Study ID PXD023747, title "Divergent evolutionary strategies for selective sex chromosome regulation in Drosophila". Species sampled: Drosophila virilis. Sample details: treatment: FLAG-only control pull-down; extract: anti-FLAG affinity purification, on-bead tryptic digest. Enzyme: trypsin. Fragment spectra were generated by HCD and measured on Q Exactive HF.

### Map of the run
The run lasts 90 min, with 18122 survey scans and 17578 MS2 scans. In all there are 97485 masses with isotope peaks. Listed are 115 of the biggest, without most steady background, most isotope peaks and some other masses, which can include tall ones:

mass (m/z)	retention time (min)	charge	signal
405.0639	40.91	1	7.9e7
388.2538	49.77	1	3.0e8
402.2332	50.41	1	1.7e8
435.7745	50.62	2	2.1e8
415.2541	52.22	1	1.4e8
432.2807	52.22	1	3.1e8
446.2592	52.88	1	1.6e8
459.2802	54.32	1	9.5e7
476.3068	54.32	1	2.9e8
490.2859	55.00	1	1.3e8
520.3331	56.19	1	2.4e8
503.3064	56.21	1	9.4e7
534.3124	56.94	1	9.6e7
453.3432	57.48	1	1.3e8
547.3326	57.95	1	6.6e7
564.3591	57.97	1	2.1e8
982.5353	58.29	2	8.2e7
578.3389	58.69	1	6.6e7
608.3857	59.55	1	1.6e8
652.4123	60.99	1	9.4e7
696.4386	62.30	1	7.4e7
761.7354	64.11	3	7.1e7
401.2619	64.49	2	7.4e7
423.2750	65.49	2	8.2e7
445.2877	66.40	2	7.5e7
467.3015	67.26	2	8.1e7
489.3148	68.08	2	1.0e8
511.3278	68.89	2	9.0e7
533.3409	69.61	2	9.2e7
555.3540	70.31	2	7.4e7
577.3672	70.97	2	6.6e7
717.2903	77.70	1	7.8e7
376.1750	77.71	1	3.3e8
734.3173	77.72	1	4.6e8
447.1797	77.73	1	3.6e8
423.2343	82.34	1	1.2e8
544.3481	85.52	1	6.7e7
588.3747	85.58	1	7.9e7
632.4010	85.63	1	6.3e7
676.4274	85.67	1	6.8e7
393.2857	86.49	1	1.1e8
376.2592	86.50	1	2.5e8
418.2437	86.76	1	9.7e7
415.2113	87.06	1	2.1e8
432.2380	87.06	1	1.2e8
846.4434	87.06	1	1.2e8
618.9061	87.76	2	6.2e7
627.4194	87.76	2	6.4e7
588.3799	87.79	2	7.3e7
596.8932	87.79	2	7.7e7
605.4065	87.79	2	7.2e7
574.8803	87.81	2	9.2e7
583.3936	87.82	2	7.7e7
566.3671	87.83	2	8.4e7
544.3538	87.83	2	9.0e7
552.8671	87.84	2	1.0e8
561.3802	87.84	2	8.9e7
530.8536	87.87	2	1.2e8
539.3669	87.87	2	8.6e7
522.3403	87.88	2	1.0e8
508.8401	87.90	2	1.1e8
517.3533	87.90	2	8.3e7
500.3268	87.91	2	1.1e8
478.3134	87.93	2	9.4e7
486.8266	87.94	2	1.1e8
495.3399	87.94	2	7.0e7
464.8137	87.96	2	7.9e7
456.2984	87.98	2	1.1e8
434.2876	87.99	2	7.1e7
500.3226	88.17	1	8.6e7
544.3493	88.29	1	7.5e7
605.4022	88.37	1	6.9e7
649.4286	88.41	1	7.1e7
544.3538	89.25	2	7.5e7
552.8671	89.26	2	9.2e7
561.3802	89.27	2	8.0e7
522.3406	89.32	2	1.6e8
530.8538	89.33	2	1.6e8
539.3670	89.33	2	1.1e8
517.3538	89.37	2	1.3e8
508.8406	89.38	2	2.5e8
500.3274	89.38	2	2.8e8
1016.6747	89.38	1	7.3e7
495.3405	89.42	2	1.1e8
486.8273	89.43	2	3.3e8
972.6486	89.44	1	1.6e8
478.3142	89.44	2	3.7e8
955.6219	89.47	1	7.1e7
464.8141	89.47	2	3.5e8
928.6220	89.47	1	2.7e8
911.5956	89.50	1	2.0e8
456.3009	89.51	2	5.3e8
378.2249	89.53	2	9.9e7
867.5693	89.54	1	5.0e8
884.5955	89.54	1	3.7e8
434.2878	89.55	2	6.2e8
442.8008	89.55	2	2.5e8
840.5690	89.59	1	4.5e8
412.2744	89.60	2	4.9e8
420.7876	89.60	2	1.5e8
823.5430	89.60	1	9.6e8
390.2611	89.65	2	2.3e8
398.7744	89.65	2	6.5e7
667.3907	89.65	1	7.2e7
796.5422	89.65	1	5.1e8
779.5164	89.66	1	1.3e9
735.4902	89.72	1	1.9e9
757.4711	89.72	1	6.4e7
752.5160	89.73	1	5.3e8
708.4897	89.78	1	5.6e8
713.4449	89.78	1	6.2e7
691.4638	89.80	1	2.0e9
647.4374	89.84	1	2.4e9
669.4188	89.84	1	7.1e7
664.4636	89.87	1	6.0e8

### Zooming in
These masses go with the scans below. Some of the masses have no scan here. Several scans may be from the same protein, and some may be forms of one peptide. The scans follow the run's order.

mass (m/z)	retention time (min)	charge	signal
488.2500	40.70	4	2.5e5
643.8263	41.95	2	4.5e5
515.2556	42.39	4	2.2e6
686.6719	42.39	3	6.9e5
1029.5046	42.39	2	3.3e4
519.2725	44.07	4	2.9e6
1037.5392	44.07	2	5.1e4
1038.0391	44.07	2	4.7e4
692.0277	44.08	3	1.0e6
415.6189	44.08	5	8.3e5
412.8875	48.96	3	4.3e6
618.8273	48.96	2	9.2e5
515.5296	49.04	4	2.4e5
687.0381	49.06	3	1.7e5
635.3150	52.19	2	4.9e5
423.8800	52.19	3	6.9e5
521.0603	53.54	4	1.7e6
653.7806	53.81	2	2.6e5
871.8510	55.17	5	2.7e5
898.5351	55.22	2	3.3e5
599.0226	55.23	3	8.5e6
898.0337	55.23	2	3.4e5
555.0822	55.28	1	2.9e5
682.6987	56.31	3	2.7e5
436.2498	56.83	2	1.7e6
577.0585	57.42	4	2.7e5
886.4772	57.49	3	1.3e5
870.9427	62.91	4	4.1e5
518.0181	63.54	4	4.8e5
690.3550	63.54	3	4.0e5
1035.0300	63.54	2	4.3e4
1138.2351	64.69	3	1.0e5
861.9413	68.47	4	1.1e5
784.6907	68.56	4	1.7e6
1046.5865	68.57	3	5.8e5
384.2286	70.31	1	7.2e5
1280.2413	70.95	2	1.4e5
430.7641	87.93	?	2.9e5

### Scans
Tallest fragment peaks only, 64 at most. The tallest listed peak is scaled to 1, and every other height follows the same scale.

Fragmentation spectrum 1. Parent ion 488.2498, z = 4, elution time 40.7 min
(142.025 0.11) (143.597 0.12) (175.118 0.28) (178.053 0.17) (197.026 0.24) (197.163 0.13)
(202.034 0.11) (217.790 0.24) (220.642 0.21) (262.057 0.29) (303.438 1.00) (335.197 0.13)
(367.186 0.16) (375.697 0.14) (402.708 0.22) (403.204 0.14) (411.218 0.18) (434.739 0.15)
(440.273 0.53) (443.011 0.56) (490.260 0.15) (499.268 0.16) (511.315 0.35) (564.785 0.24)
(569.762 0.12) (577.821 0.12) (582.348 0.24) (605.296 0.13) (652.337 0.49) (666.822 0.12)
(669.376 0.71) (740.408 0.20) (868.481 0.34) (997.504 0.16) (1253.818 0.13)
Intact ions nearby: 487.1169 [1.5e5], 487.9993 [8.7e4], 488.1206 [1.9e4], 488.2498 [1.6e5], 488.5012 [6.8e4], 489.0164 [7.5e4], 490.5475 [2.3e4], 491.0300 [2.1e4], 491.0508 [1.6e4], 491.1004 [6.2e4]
Proposed peptide: KLDHQQAMEGAASAAHKR with an M+1 precursor 0.99
Protein: CCAAT-binding factor domain-containing protein (Dvir\GJ13396, B4LBB8)
Peak labels: 143.597 = y2-NH3^2, 175.118 = y1, 220.642 = y3^2, 335.197 = y6^2, 367.186 = b6-NH3^2, 375.697 = b6^2, 402.708 = b7-NH3^2, 411.218 = b7^2, 434.739 = y9^2, 440.273 = y3, 490.260 = y10-H2O^2, 499.268 = y10^2, 511.315 = y4, 564.785 = y11^2, 569.762 = b10^2, 582.348 = y5, 605.296 = b11^2, 669.376 = y6, 740.408 = y7, 868.481 = y9, 997.504 = y10

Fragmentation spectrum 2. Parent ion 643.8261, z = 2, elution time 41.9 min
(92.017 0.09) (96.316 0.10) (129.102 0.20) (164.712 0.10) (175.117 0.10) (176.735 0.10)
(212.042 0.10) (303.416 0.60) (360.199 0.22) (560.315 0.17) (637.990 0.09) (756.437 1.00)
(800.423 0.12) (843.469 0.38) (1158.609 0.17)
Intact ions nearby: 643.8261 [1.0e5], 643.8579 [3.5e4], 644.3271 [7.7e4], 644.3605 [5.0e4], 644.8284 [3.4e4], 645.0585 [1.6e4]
Proposed peptide: ASGNNSPVTVGQR 0.90
Protein: Uncharacterized protein, isoform C (Dvir\GJ13558, A0A0Q9WIG9)
Peak labels: 175.117 = y1, 360.199 = y3, 560.315 = y5, 756.437 = y7, 843.469 = y8

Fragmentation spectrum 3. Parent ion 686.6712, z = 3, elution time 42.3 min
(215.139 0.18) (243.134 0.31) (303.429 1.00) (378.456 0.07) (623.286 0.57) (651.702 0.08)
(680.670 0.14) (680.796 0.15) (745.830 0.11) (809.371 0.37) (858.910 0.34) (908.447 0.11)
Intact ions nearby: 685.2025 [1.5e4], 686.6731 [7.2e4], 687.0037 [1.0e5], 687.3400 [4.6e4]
Proposed peptide: ELVVKEDHGEQRDQYGR 0.90
Protein: Uncharacterized protein, isoform A (Dvir\GJ23846, B4LY31)
Peak labels: 215.139 = a2, 243.134 = b2, 623.286 = y10^2, 680.670 = precursor-H2O^3, 680.796 = y11^2, 809.371 = y13^2, 858.910 = y14^2, 908.447 = y15^2

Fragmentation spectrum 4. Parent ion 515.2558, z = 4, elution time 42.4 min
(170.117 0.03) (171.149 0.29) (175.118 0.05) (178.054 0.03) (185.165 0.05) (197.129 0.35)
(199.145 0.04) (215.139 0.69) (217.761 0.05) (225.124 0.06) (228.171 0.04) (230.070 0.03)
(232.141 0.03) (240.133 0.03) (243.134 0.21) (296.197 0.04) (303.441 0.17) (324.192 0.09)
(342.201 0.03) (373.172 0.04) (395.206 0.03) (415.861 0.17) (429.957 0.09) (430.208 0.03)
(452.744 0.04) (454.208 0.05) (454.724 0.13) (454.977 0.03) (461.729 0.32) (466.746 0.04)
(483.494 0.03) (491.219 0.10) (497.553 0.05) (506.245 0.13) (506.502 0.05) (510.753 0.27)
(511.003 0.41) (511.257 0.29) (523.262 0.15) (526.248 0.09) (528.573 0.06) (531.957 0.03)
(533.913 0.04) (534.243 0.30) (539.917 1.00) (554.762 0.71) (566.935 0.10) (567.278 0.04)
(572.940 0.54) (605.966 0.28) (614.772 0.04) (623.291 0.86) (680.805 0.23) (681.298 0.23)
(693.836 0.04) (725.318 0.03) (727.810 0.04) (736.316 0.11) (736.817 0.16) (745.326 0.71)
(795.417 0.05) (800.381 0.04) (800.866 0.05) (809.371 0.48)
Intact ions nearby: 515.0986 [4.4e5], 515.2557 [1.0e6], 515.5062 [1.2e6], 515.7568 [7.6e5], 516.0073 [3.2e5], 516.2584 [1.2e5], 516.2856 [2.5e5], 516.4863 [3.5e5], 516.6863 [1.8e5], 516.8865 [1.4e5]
Same neutral mass as scan 3, at another charge and at about the same time. Shared peaks include scan 3's b2, y10^2, y11^2 and y13^2.
Proposed peptide: ELVVKEDHGEQRDQYGR 0.99
Protein: Uncharacterized protein, isoform A (Dvir\GJ23846, B4LY31)
Peak labels: 171.149 = int(VV-CO), 175.118 = y1, 199.145 = int(VV), 215.139 = a2, 225.124 = b2-H2O, 228.171 = int(VK), 232.141 = y2, 243.134 = b2, 324.192 = b3-H2O, 342.201 = b3, 373.172 = int(KED), 395.206 = y3, 415.861 = y10^3, 429.957 = y14^4, 430.208 = y14^4+i, 454.208 = y11^3, 454.724 = y15^4, 454.977 = y15^4+i, 461.729 = y7^2, 466.746 = b8-H2O^2, 510.753 = precursor-H2O^4, 511.003 = precursor-NH3^4, 511.257 = precursor-NH3^4+i, 523.262 = y4, 526.248 = y8^2, 539.917 = y13^3, 554.762 = y9^2, 572.940 = y14^3, 605.966 = y15^3, 614.772 = y10-NH3^2, 623.291 = y10^2, 680.805 = y11^2, 736.316 = y12-H2O^2, 736.817 = y12-NH3^2, 745.326 = y12^2, 795.417 = b7-H2O, 800.866 = y13-NH3^2, 809.371 = y13^2

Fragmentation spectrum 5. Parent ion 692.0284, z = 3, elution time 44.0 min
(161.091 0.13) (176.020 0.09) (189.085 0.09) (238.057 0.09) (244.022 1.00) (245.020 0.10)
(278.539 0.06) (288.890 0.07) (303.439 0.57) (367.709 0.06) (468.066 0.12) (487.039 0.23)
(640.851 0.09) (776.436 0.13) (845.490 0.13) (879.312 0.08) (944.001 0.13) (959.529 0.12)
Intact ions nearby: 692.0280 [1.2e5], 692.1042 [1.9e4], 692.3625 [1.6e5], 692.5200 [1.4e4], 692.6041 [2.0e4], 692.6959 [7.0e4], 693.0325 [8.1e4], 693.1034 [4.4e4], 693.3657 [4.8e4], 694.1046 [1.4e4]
Proposed peptide: TSGNYATVIAHNPDTKKTR 0.90
Protein: Large ribosomal subunit protein uL2 (Dvir\GJ12374, B4LDV0)
Peak labels: 161.091 = a2, 189.085 = b2, 640.851 = y11^2, 776.436 = y14^2, 845.490 = y7, 959.529 = y8

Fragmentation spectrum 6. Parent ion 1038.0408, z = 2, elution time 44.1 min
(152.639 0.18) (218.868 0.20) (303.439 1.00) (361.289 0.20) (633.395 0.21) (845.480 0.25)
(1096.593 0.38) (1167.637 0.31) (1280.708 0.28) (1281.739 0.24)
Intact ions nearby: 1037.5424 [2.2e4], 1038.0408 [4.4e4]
Proposed peptide: TSGNYATVIAHNPDTKKTR with an M+1 precursor 0.90
Protein: Large ribosomal subunit protein uL2 (Dvir\GJ12374, B4LDV0)
Peak labels: 633.395 = y5, 845.480 = y7, 1096.593 = y9, 1167.637 = y10, 1280.708 = y11

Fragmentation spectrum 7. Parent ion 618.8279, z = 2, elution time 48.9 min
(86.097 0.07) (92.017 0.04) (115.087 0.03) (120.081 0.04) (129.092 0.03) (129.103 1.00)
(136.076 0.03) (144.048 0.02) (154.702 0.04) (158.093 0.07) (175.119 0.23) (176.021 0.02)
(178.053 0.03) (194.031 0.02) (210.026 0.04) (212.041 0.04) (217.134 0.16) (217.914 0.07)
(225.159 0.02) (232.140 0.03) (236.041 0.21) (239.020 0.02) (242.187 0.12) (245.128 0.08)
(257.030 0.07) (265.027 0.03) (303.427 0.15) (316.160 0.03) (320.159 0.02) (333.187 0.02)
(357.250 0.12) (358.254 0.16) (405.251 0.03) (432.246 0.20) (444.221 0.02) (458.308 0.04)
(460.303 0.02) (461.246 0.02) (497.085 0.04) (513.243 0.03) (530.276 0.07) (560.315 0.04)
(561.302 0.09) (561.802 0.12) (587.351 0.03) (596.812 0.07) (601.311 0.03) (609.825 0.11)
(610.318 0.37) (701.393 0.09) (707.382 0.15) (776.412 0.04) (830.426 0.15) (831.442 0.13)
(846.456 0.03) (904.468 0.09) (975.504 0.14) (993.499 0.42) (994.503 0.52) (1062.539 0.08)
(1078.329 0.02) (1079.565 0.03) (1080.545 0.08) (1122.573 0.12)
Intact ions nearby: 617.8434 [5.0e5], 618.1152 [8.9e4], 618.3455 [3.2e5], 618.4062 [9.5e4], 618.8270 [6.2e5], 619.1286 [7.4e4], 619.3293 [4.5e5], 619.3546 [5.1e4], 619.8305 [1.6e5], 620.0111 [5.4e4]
Proposed peptide: PFERFVQTGR 0.99
Protein: Large ribosomal subunit protein eL14 (RpL14, Q95ZE8)
Peak labels: 120.081 = F immonium, 158.093 = y1-NH3, 175.119 = y1, 217.134 = a2, 232.140 = y2, 245.128 = b2, 316.160 = y3-NH3, 333.187 = y3, 432.246 = y7^2, 444.221 = y4-NH3, 461.246 = y4, 513.243 = b4-NH3, 530.276 = b4, 560.315 = y5, 561.302 = y9-H2O^2, 561.802 = y9-H2O^2+i, 609.825 = precursor-H2O^2, 610.318 = precursor-NH3^2, 707.382 = y6, 776.412 = b6, 846.456 = y7-NH3, 904.468 = b7, 975.504 = y8-NH3, 1062.539 = b9, 1122.573 = y9-NH3

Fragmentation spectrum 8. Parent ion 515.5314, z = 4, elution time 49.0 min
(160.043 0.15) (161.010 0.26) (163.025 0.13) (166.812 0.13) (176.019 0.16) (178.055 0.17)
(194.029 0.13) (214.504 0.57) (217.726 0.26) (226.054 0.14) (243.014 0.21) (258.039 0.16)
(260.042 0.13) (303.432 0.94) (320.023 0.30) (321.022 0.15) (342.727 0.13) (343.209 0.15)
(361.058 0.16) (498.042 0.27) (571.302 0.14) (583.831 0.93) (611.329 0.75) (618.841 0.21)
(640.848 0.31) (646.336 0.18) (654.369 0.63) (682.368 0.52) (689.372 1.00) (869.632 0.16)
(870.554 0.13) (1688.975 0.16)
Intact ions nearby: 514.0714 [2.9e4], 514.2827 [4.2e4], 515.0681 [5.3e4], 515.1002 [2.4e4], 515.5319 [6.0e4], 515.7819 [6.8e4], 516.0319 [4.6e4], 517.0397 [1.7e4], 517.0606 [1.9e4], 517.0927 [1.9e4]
Proposed peptide: RPVGSNAPNPLRQTPMPAR 0.90
Protein: Uncharacterized protein, isoform C (Dvir\GJ13558, A0A0Q9WIG9)
Peak labels: 343.209 = y3, 571.302 = y5, 583.831 = y10^2, 611.329 = b6, 640.848 = y11^2, 654.369 = a7, 682.368 = b7, 689.372 = y12^2

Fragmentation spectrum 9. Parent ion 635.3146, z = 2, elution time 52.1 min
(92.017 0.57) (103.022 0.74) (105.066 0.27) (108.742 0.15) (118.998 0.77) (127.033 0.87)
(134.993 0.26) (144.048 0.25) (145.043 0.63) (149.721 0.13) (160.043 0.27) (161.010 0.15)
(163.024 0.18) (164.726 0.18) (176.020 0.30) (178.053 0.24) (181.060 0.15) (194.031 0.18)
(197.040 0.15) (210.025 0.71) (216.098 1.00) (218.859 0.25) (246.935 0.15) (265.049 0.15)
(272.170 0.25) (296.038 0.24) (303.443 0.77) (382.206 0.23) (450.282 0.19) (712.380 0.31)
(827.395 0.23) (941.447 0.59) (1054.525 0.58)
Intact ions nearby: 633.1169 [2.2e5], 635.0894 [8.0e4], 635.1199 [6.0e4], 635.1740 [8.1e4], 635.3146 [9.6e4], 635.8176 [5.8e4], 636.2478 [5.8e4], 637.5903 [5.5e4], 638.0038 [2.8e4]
Proposed peptide: SQLNDFDRFK 0.99
Protein: Large ribosomal subunit protein eL14 (RpL14, Q95ZE8)
Peak labels: 216.098 = b2, 450.282 = y3, 712.380 = y5, 827.395 = y6, 941.447 = y7, 1054.525 = y8

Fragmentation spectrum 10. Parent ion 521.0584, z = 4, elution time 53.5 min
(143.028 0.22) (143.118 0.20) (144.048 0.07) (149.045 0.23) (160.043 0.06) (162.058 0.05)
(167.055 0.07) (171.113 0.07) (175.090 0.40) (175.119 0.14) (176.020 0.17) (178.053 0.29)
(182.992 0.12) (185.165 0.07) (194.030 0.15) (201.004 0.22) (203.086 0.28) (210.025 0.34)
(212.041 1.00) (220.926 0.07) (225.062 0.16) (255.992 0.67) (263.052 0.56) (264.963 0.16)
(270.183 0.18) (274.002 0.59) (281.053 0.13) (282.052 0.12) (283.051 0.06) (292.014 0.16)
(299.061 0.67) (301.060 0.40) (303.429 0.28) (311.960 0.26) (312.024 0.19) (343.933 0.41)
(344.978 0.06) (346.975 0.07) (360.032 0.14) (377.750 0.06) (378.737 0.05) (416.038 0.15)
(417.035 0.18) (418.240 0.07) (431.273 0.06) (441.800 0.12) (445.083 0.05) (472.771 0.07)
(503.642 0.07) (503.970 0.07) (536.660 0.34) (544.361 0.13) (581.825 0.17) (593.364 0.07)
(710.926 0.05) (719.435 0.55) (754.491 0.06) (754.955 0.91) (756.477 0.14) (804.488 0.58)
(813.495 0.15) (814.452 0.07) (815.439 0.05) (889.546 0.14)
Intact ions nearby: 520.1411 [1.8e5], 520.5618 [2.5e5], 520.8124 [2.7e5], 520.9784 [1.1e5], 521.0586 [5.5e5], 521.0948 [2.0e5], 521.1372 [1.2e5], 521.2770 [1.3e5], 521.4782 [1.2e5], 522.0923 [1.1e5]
Proposed peptide: AMVGIVAGGGRIDKPILKAGR with an M+2 precursor 0.90
Protein: Large ribosomal subunit protein uL2 (Dvir\GJ12374, B4LDV0)
Peak labels: 175.090 = a2, 175.119 = y1, 203.086 = b2, 270.183 = int(VGI), 377.750 = y7^2, 431.273 = y4, 441.800 = y8^2, 503.642 = y15^3, 536.660 = y16^3, 544.361 = y5, 593.364 = y18^3, 710.926 = y14-NH3^2, 719.435 = y14^2, 754.491 = y7, 754.955 = y15^2, 804.488 = y16^2, 889.546 = y18^2

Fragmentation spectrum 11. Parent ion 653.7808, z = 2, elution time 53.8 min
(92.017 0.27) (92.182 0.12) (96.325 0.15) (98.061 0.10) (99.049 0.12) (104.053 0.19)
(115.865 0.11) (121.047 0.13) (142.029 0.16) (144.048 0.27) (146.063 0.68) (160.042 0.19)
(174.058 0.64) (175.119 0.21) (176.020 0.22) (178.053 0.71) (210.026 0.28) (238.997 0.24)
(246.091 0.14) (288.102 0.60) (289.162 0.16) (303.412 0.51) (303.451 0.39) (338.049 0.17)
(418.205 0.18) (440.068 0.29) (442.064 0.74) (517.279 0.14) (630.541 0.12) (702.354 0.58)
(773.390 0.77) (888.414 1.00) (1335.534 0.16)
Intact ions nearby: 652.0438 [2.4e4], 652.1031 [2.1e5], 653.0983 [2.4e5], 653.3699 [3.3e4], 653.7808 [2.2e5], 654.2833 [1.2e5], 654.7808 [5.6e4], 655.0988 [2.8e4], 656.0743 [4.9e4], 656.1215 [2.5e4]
Proposed peptide: [Acetyl]-MNMDANAVENR 0.99
Protein: Uncharacterized protein, isoform A (Dvir\GJ23846, B4LY31)
Peak labels: 104.053 = M immonium, 146.063 = a1, 174.058 = b1, 175.119 = y1, 246.091 = int(NM), 288.102 = b2, 289.162 = y2, 418.205 = y3, 702.354 = y6, 773.390 = y7, 888.414 = y8

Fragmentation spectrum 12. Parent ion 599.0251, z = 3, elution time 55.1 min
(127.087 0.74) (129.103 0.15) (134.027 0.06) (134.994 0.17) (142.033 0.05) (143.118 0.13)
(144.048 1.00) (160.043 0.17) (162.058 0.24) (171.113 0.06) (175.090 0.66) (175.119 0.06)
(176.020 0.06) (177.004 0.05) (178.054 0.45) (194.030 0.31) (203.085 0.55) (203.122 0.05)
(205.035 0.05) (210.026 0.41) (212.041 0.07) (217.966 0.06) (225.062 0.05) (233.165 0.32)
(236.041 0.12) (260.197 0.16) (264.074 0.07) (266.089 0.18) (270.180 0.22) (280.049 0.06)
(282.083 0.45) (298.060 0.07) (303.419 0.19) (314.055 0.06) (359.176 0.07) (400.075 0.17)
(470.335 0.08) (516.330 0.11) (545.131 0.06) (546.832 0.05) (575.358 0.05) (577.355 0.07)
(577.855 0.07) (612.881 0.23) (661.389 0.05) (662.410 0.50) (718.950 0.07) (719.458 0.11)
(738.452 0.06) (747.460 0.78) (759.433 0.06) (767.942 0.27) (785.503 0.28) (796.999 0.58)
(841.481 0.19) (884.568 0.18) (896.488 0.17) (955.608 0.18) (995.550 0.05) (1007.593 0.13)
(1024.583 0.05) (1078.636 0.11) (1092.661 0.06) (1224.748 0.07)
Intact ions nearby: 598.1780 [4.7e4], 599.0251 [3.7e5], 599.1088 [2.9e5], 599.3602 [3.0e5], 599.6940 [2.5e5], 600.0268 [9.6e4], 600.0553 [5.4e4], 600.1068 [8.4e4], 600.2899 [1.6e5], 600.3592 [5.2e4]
Proposed peptide: AMVGIVAGGGRIDKPILK 0.90
Protein: Large ribosomal subunit protein uL2 (Dvir\GJ12374, B4LDV0)
Peak labels: 129.103 = y1-H2O, 175.090 = a2, 203.085 = b2, 260.197 = y2, 270.180 = int(VGI), 359.176 = b4, 470.335 = y4, 577.355 = y11^2, 577.855 = y11^2+i, 612.881 = y12^2, 662.410 = y13^2, 718.950 = y14^2, 719.458 = y14^2+i, 738.452 = y15-H2O^2, 747.460 = y15^2, 759.433 = b16-H2O^2, 796.999 = y16^2, 1224.748 = y12

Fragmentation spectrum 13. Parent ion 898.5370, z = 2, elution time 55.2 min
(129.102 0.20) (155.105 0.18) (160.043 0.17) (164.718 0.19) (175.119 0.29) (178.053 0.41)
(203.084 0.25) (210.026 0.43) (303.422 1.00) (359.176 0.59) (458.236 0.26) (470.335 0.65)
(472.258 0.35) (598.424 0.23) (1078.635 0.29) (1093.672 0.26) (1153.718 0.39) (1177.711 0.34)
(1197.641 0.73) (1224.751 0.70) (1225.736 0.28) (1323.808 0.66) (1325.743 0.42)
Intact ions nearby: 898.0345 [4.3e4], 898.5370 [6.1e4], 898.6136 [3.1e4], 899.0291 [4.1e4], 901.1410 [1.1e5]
Proposed peptide: AMVGIVAGGGRIDKPILK with an M+1 precursor 0.90
Protein: Large ribosomal subunit protein uL2 (Dvir\GJ12374, B4LDV0)
Peak labels: 129.102 = y1-H2O, 203.084 = b2, 359.176 = b4, 470.335 = y4, 472.258 = b5, 598.424 = y5, 1153.718 = y11, 1197.641 = b13, 1224.751 = y12, 1323.808 = y13, 1325.743 = b14

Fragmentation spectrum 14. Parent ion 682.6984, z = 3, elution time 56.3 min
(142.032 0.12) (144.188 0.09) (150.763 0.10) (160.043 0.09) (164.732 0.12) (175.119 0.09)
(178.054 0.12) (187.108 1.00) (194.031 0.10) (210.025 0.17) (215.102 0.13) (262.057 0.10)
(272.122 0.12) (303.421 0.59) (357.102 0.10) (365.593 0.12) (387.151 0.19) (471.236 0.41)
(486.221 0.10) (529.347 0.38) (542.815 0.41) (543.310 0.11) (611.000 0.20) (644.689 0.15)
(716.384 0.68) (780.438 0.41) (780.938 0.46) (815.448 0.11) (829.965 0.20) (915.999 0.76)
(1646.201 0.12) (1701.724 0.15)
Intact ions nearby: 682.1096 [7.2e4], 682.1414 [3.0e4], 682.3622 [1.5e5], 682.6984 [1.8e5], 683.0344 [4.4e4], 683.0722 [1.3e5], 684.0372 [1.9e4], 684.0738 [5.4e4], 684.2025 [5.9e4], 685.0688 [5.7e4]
Proposed peptide: DVGDVKFAEIRGNDVGVVR with an M+1 precursor 0.99
Protein: Uncharacterized protein, isoform A (Dvir\GJ23846, B4LY31)
Peak labels: 175.119 = y1, 187.108 = a2, 215.102 = b2, 272.122 = b3, 387.151 = b4, 486.221 = b5, 529.347 = y5, 542.815 = y10^2, 611.000 = y17^3, 716.384 = y13^2, 780.438 = y14^2, 780.938 = y14^2+i, 815.448 = y8, 829.965 = y15^2, 915.999 = y17^2

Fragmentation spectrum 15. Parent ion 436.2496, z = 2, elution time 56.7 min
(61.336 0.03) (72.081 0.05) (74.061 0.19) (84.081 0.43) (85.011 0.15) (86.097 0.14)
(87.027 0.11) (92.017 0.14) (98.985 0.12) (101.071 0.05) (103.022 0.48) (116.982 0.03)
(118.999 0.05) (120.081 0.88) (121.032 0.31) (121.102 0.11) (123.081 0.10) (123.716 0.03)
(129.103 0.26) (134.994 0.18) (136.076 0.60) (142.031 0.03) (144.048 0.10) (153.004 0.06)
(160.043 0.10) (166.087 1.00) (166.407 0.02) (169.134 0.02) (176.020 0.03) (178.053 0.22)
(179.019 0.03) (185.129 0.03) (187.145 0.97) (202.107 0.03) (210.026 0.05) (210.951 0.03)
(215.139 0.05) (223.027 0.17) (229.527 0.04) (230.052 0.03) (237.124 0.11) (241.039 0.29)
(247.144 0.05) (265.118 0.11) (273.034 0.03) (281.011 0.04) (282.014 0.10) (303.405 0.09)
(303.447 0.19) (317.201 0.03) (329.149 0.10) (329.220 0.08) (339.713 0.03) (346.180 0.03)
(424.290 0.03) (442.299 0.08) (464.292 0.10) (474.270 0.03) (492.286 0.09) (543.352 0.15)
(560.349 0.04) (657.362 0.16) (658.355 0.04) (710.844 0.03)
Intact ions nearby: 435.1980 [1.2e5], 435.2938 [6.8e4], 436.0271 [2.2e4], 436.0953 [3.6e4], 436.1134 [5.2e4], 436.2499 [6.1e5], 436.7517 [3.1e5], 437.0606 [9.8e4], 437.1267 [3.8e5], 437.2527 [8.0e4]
Proposed peptide: TIKVTYF 0.35
Protein: Uncharacterized protein, isoform A (Dvir\GJ23846, B4LY31), if the peptide is right
Peak labels: 72.081 = V immonium, 74.061 = a1, 84.081 = K-NH3 immonium, 86.097 = L/I immonium, 120.081 = F immonium, 136.076 = Y immonium, 166.087 = y1, 187.145 = a2, 215.139 = b2, 237.124 = int(TY-CO), 265.118 = int(TY), 329.149 = y2, 329.220 = int(KVT), 424.290 = b4-H2O, 442.299 = b4, 543.352 = b5, 657.362 = y5

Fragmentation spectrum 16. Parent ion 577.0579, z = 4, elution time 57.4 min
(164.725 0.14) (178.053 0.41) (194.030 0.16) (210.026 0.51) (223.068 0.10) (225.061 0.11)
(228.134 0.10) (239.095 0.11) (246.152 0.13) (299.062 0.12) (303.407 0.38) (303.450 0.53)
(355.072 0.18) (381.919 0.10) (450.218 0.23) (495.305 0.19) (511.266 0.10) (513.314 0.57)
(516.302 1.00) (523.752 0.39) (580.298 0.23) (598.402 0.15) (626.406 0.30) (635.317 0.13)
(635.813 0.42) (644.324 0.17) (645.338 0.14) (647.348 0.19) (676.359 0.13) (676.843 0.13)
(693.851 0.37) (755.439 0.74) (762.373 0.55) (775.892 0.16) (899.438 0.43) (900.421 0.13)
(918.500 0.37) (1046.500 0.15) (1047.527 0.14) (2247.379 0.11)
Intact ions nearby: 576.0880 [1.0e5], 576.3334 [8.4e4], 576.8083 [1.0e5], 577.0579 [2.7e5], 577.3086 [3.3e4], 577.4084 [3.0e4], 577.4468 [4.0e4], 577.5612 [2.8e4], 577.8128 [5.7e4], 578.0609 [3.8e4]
Proposed peptide: RIVGSIEYVQLFHDESGKAR with an M+1 precursor 0.99
Protein: Uncharacterized protein, isoform A (Dvir\GJ23846, B4LY31)
Peak labels: 228.134 = int(VQ), 246.152 = y2, 450.218 = y8^2, 495.305 = b5-H2O, 513.314 = b5, 523.752 = y9^2, 580.298 = y10^2, 598.402 = a6, 626.406 = b6, 635.317 = y11-H2O^2, 635.813 = y11-NH3^2, 644.324 = y11^2, 647.348 = y6, 693.851 = y12^2, 755.439 = b7, 762.373 = y7, 899.438 = y8, 918.500 = b8, 1046.500 = y9

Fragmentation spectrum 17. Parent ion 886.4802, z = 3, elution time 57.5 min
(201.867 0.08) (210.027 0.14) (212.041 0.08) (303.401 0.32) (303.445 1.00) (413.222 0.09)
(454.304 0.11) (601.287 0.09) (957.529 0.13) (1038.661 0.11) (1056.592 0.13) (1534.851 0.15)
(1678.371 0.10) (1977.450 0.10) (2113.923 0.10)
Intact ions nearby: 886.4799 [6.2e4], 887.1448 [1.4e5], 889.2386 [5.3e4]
Proposed peptide: ALNNQPVEKEPPANVVITSSDPLPK 0.60
Protein: E3 SUMO-protein ligase RanBP2 (Dvir\GJ24715, B4M5G2), if the peptide is right
Peak labels: 454.304 = y4, 957.529 = y9, 1056.592 = y10, 1534.851 = y15

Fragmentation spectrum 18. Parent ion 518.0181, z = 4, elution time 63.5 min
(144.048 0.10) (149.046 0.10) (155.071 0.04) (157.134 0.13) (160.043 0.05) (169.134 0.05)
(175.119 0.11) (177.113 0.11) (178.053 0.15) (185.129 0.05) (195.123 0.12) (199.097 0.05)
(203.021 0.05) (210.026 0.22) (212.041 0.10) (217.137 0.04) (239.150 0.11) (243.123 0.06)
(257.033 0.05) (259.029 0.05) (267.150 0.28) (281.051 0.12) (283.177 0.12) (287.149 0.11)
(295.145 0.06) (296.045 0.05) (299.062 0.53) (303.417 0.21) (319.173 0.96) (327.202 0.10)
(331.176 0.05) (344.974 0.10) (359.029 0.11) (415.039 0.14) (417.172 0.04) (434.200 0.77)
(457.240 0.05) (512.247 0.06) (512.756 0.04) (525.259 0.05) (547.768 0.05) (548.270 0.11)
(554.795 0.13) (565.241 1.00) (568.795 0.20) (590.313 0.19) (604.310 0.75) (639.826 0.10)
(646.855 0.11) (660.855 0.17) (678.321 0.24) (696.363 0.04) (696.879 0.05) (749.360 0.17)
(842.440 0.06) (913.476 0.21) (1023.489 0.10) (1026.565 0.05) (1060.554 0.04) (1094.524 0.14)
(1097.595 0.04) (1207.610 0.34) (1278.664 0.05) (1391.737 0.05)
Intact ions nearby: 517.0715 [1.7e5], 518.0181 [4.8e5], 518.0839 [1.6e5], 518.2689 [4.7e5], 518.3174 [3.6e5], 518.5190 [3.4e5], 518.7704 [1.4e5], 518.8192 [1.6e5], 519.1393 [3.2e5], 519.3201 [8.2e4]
Proposed peptide: FFKERDAELAIALMDGSR 0.99
Protein: Uncharacterized protein, isoform A (Dvir\GJ23846, B4LY31)
Peak labels: 157.134 = int(LA-CO), 175.119 = y1, 185.129 = int(LA), 267.150 = a2, 295.145 = b2, 319.173 = y3, 417.172 = y4-NH3, 434.200 = y4, 512.247 = b8^2, 565.241 = y5, 568.795 = b9^2, 604.310 = b10^2, 660.855 = b11^2, 678.321 = y6, 696.363 = b12^2, 749.360 = y7, 1023.489 = b8, 1207.610 = b10, 1391.737 = b12

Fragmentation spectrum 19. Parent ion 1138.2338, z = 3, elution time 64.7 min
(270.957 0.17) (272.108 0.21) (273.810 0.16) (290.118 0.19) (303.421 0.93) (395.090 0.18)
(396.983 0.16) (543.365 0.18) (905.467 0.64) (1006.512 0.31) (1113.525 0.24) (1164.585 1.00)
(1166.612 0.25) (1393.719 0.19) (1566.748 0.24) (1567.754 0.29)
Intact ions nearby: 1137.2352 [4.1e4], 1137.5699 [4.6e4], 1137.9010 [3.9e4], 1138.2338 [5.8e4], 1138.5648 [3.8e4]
Proposed peptide: MSALQIDKPLAITDGSMASSDLGTTGTESGSLVR with an M+3 precursor 0.55
Protein: Pleiotropic regulator 1 (Dvir\GJ18540, B4MG83), if the peptide is right
Peak labels: 272.108 = b3-H2O, 290.118 = b3, 905.467 = y9, 1006.512 = y10, 1164.585 = y12, 1566.748 = y16, 1567.754 = y16+i

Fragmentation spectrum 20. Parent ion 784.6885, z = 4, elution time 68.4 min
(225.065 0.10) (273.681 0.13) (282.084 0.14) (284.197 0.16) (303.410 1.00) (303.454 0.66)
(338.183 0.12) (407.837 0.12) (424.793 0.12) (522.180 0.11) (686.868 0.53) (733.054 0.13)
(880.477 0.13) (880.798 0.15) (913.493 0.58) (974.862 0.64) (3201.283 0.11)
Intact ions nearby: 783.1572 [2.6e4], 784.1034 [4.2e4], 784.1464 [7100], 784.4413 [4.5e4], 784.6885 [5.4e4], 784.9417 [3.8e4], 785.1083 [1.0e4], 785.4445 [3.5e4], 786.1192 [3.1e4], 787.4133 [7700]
Proposed peptide: LVAIVDVIDQNRVLVDGPLTGVPRQEYR with an M+1 precursor 0.80; else LVAIVDVIDQN[Deamidated]RVLVDGPLTGVPRQEYR 0.05
Protein: Large ribosomal subunit protein eL14 (RpL14, Q95ZE8)
Peak labels (first sequence): 284.197 = b3, 338.183 = y2, 686.868 = y12^2, 733.054 = y19^3, 880.477 = y23^3, 913.493 = y24^3, 974.862 = y26^3

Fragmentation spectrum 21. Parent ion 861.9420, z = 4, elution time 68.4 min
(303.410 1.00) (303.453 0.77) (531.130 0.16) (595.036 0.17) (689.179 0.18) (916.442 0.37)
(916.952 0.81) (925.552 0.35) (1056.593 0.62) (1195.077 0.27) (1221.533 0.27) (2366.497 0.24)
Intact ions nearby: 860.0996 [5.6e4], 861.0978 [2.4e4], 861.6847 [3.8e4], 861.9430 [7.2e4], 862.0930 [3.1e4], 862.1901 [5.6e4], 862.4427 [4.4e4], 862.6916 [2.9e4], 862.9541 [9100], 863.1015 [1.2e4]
Proposed peptide: KATLQIGNVMPLSQMPEGTIIC[Carbamidomethyl]NLEEKTGDR with an M+1 precursor 0.55
Protein: Large ribosomal subunit protein uL2 (Dvir\GJ12374, B4LDV0), if the peptide is right
Peak labels: 916.442 = y16^2, 916.952 = y16^2+i, 925.552 = b9, 1056.593 = b10, 1221.533 = y10

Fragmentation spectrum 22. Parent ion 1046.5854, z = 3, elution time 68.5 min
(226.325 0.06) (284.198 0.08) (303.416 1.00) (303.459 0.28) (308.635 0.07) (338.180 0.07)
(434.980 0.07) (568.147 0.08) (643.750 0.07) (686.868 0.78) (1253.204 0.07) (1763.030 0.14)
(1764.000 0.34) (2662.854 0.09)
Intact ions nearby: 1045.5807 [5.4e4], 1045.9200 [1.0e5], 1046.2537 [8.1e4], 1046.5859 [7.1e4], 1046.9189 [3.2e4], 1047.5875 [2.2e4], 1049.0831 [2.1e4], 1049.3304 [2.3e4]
Proposed peptide: LVAIVDVIDQNRVLVDGPLTGVPRQEYR with an M+3 precursor 0.55
Protein: Large ribosomal subunit protein eL14 (RpL14, Q95ZE8), if the peptide is right
Peak labels: 284.198 = b3, 338.180 = y2, 686.868 = y12^2, 1763.030 = b16

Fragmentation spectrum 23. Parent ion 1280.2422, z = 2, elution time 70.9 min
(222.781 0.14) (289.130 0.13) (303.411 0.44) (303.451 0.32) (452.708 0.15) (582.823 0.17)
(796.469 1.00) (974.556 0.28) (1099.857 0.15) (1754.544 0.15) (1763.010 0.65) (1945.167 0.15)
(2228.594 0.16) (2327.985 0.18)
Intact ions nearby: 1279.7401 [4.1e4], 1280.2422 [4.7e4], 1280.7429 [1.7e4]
Proposed peptide: LVAIVDVIDQNRVLVDGPLTGVPR with an M+1 precursor 0.60
Protein: Large ribosomal subunit protein eL14 (RpL14, Q95ZE8), if the peptide is right
Peak labels: 796.469 = y8, 974.556 = y18^2, 1763.010 = b16

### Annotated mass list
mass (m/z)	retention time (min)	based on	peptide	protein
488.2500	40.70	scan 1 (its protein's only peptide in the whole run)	KLDHQQAMEGAASAAHKR with an M+1 precursor	CCAAT-binding factor domain-containing protein (B4LBB8) (rests on one peptide)
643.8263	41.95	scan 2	ASGNNSPVTVGQR	Uncharacterized protein, isoform C (A0A0Q9WIG9)
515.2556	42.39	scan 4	ELVVKEDHGEQRDQYGR	Uncharacterized protein, isoform A (B4LY31)
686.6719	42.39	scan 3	ELVVKEDHGEQRDQYGR	Uncharacterized protein, isoform A (B4LY31)
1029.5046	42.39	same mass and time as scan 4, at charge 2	ELVVKEDHGEQRDQYGR	Uncharacterized protein, isoform A (B4LY31)
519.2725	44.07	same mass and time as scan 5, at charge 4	TSGNYATVIAHNPDTKKTR	Large ribosomal subunit protein uL2 (B4LDV0)
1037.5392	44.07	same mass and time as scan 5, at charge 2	TSGNYATVIAHNPDTKKTR	Large ribosomal subunit protein uL2 (B4LDV0)
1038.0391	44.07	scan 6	TSGNYATVIAHNPDTKKTR with an M+1 precursor	Large ribosomal subunit protein uL2 (B4LDV0)
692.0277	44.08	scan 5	TSGNYATVIAHNPDTKKTR	Large ribosomal subunit protein uL2 (B4LDV0)
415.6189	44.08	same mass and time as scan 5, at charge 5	TSGNYATVIAHNPDTKKTR	Large ribosomal subunit protein uL2 (B4LDV0)
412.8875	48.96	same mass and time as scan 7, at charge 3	PFERFVQTGR	RpL14
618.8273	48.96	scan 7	PFERFVQTGR	RpL14
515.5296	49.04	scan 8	RPVGSNAPNPLRQTPMPAR	Uncharacterized protein, isoform C (A0A0Q9WIG9)
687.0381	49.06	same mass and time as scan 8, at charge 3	RPVGSNAPNPLRQTPMPAR	Uncharacterized protein, isoform C (A0A0Q9WIG9)
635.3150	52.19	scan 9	SQLNDFDRFK	RpL14
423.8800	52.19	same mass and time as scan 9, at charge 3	SQLNDFDRFK	RpL14
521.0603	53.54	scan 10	AMVGIVAGGGRIDKPILKAGR with an M+2 precursor	Large ribosomal subunit protein uL2 (B4LDV0)
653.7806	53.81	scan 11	[Acetyl]-MNMDANAVENR	Uncharacterized protein, isoform A (B4LY31)
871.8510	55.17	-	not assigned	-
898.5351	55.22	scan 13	AMVGIVAGGGRIDKPILK with an M+1 precursor	Large ribosomal subunit protein uL2 (B4LDV0)
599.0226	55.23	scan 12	AMVGIVAGGGRIDKPILK	Large ribosomal subunit protein uL2 (B4LDV0)
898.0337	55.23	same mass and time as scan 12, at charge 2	AMVGIVAGGGRIDKPILK	Large ribosomal subunit protein uL2 (B4LDV0)
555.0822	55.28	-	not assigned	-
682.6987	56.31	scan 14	DVGDVKFAEIRGNDVGVVR with an M+1 precursor	Uncharacterized protein, isoform A (B4LY31)
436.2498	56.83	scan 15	TIKVTYF (only a guess)	Uncharacterized protein, isoform A (B4LY31), if the peptide is right
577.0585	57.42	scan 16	RIVGSIEYVQLFHDESGKAR with an M+1 precursor	Uncharacterized protein, isoform A (B4LY31)
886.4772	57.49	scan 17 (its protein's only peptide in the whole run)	ALNNQPVEKEPPANVVITSSDPLPK (uncertain)	E3 SUMO-protein ligase RanBP2 (B4M5G2), if the peptide is right (rests on one peptide)
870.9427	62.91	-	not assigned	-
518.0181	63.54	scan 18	FFKERDAELAIALMDGSR	Uncharacterized protein, isoform A (B4LY31)
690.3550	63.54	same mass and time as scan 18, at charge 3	FFKERDAELAIALMDGSR	Uncharacterized protein, isoform A (B4LY31)
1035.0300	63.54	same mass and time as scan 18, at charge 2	FFKERDAELAIALMDGSR	Uncharacterized protein, isoform A (B4LY31)
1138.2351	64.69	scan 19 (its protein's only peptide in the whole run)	MSALQIDKPLAITDGSMASSDLGTTGTESGSLVR with an M+3 precursor (uncertain)	Pleiotropic regulator 1 (B4MG83), if the peptide is right (rests on one peptide)
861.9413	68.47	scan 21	KATLQIGNVMPLSQMPEGTIIC[Carbamidomethyl]NLEEKTGDR with an M+1 precursor (uncertain)	Large ribosomal subunit protein uL2 (B4LDV0), if the peptide is right
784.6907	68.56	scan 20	LVAIVDVIDQNRVLVDGPLTGVPRQEYR with an M+1 precursor (uncertain)	RpL14
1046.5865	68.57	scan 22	LVAIVDVIDQNRVLVDGPLTGVPRQEYR with an M+3 precursor (uncertain)	RpL14, if the peptide is right
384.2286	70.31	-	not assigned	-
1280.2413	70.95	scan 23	LVAIVDVIDQNRVLVDGPLTGVPR with an M+1 precursor (uncertain)	RpL14, if the peptide is right
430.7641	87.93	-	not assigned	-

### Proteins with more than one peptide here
- Scans 2 and 8: 2 peptides of Uncharacterized protein, isoform C (Dvir\GJ13558, A0A0Q9WIG9). These scans cover residues 565-577 and 593-611 of its 969 residues.
- Scans 3, 4, 11, 14, 16 and 18: 5 peptides of Uncharacterized protein, isoform A (Dvir\GJ23846, B4LY31). These scans cover residues 1-11, 82-101, 130-146 and 597-633 of its 644 residues. Scan 15 may belong here too.
- Scans 5, 6, 10, 12 and 13: 3 peptides of Large ribosomal subunit protein uL2 (Dvir\GJ12374, B4LDV0). These scans cover residues 129-147 and 164-184 of its 256 residues. Scan 21 may belong here too.
- Scans 7, 9 and 20: 3 peptides of Large ribosomal subunit protein eL14 (RpL14, Q95ZE8). These scans cover residues 2-11, 24-51 and 102-111 of its 160 residues. Scans 22 and 23 may belong here too.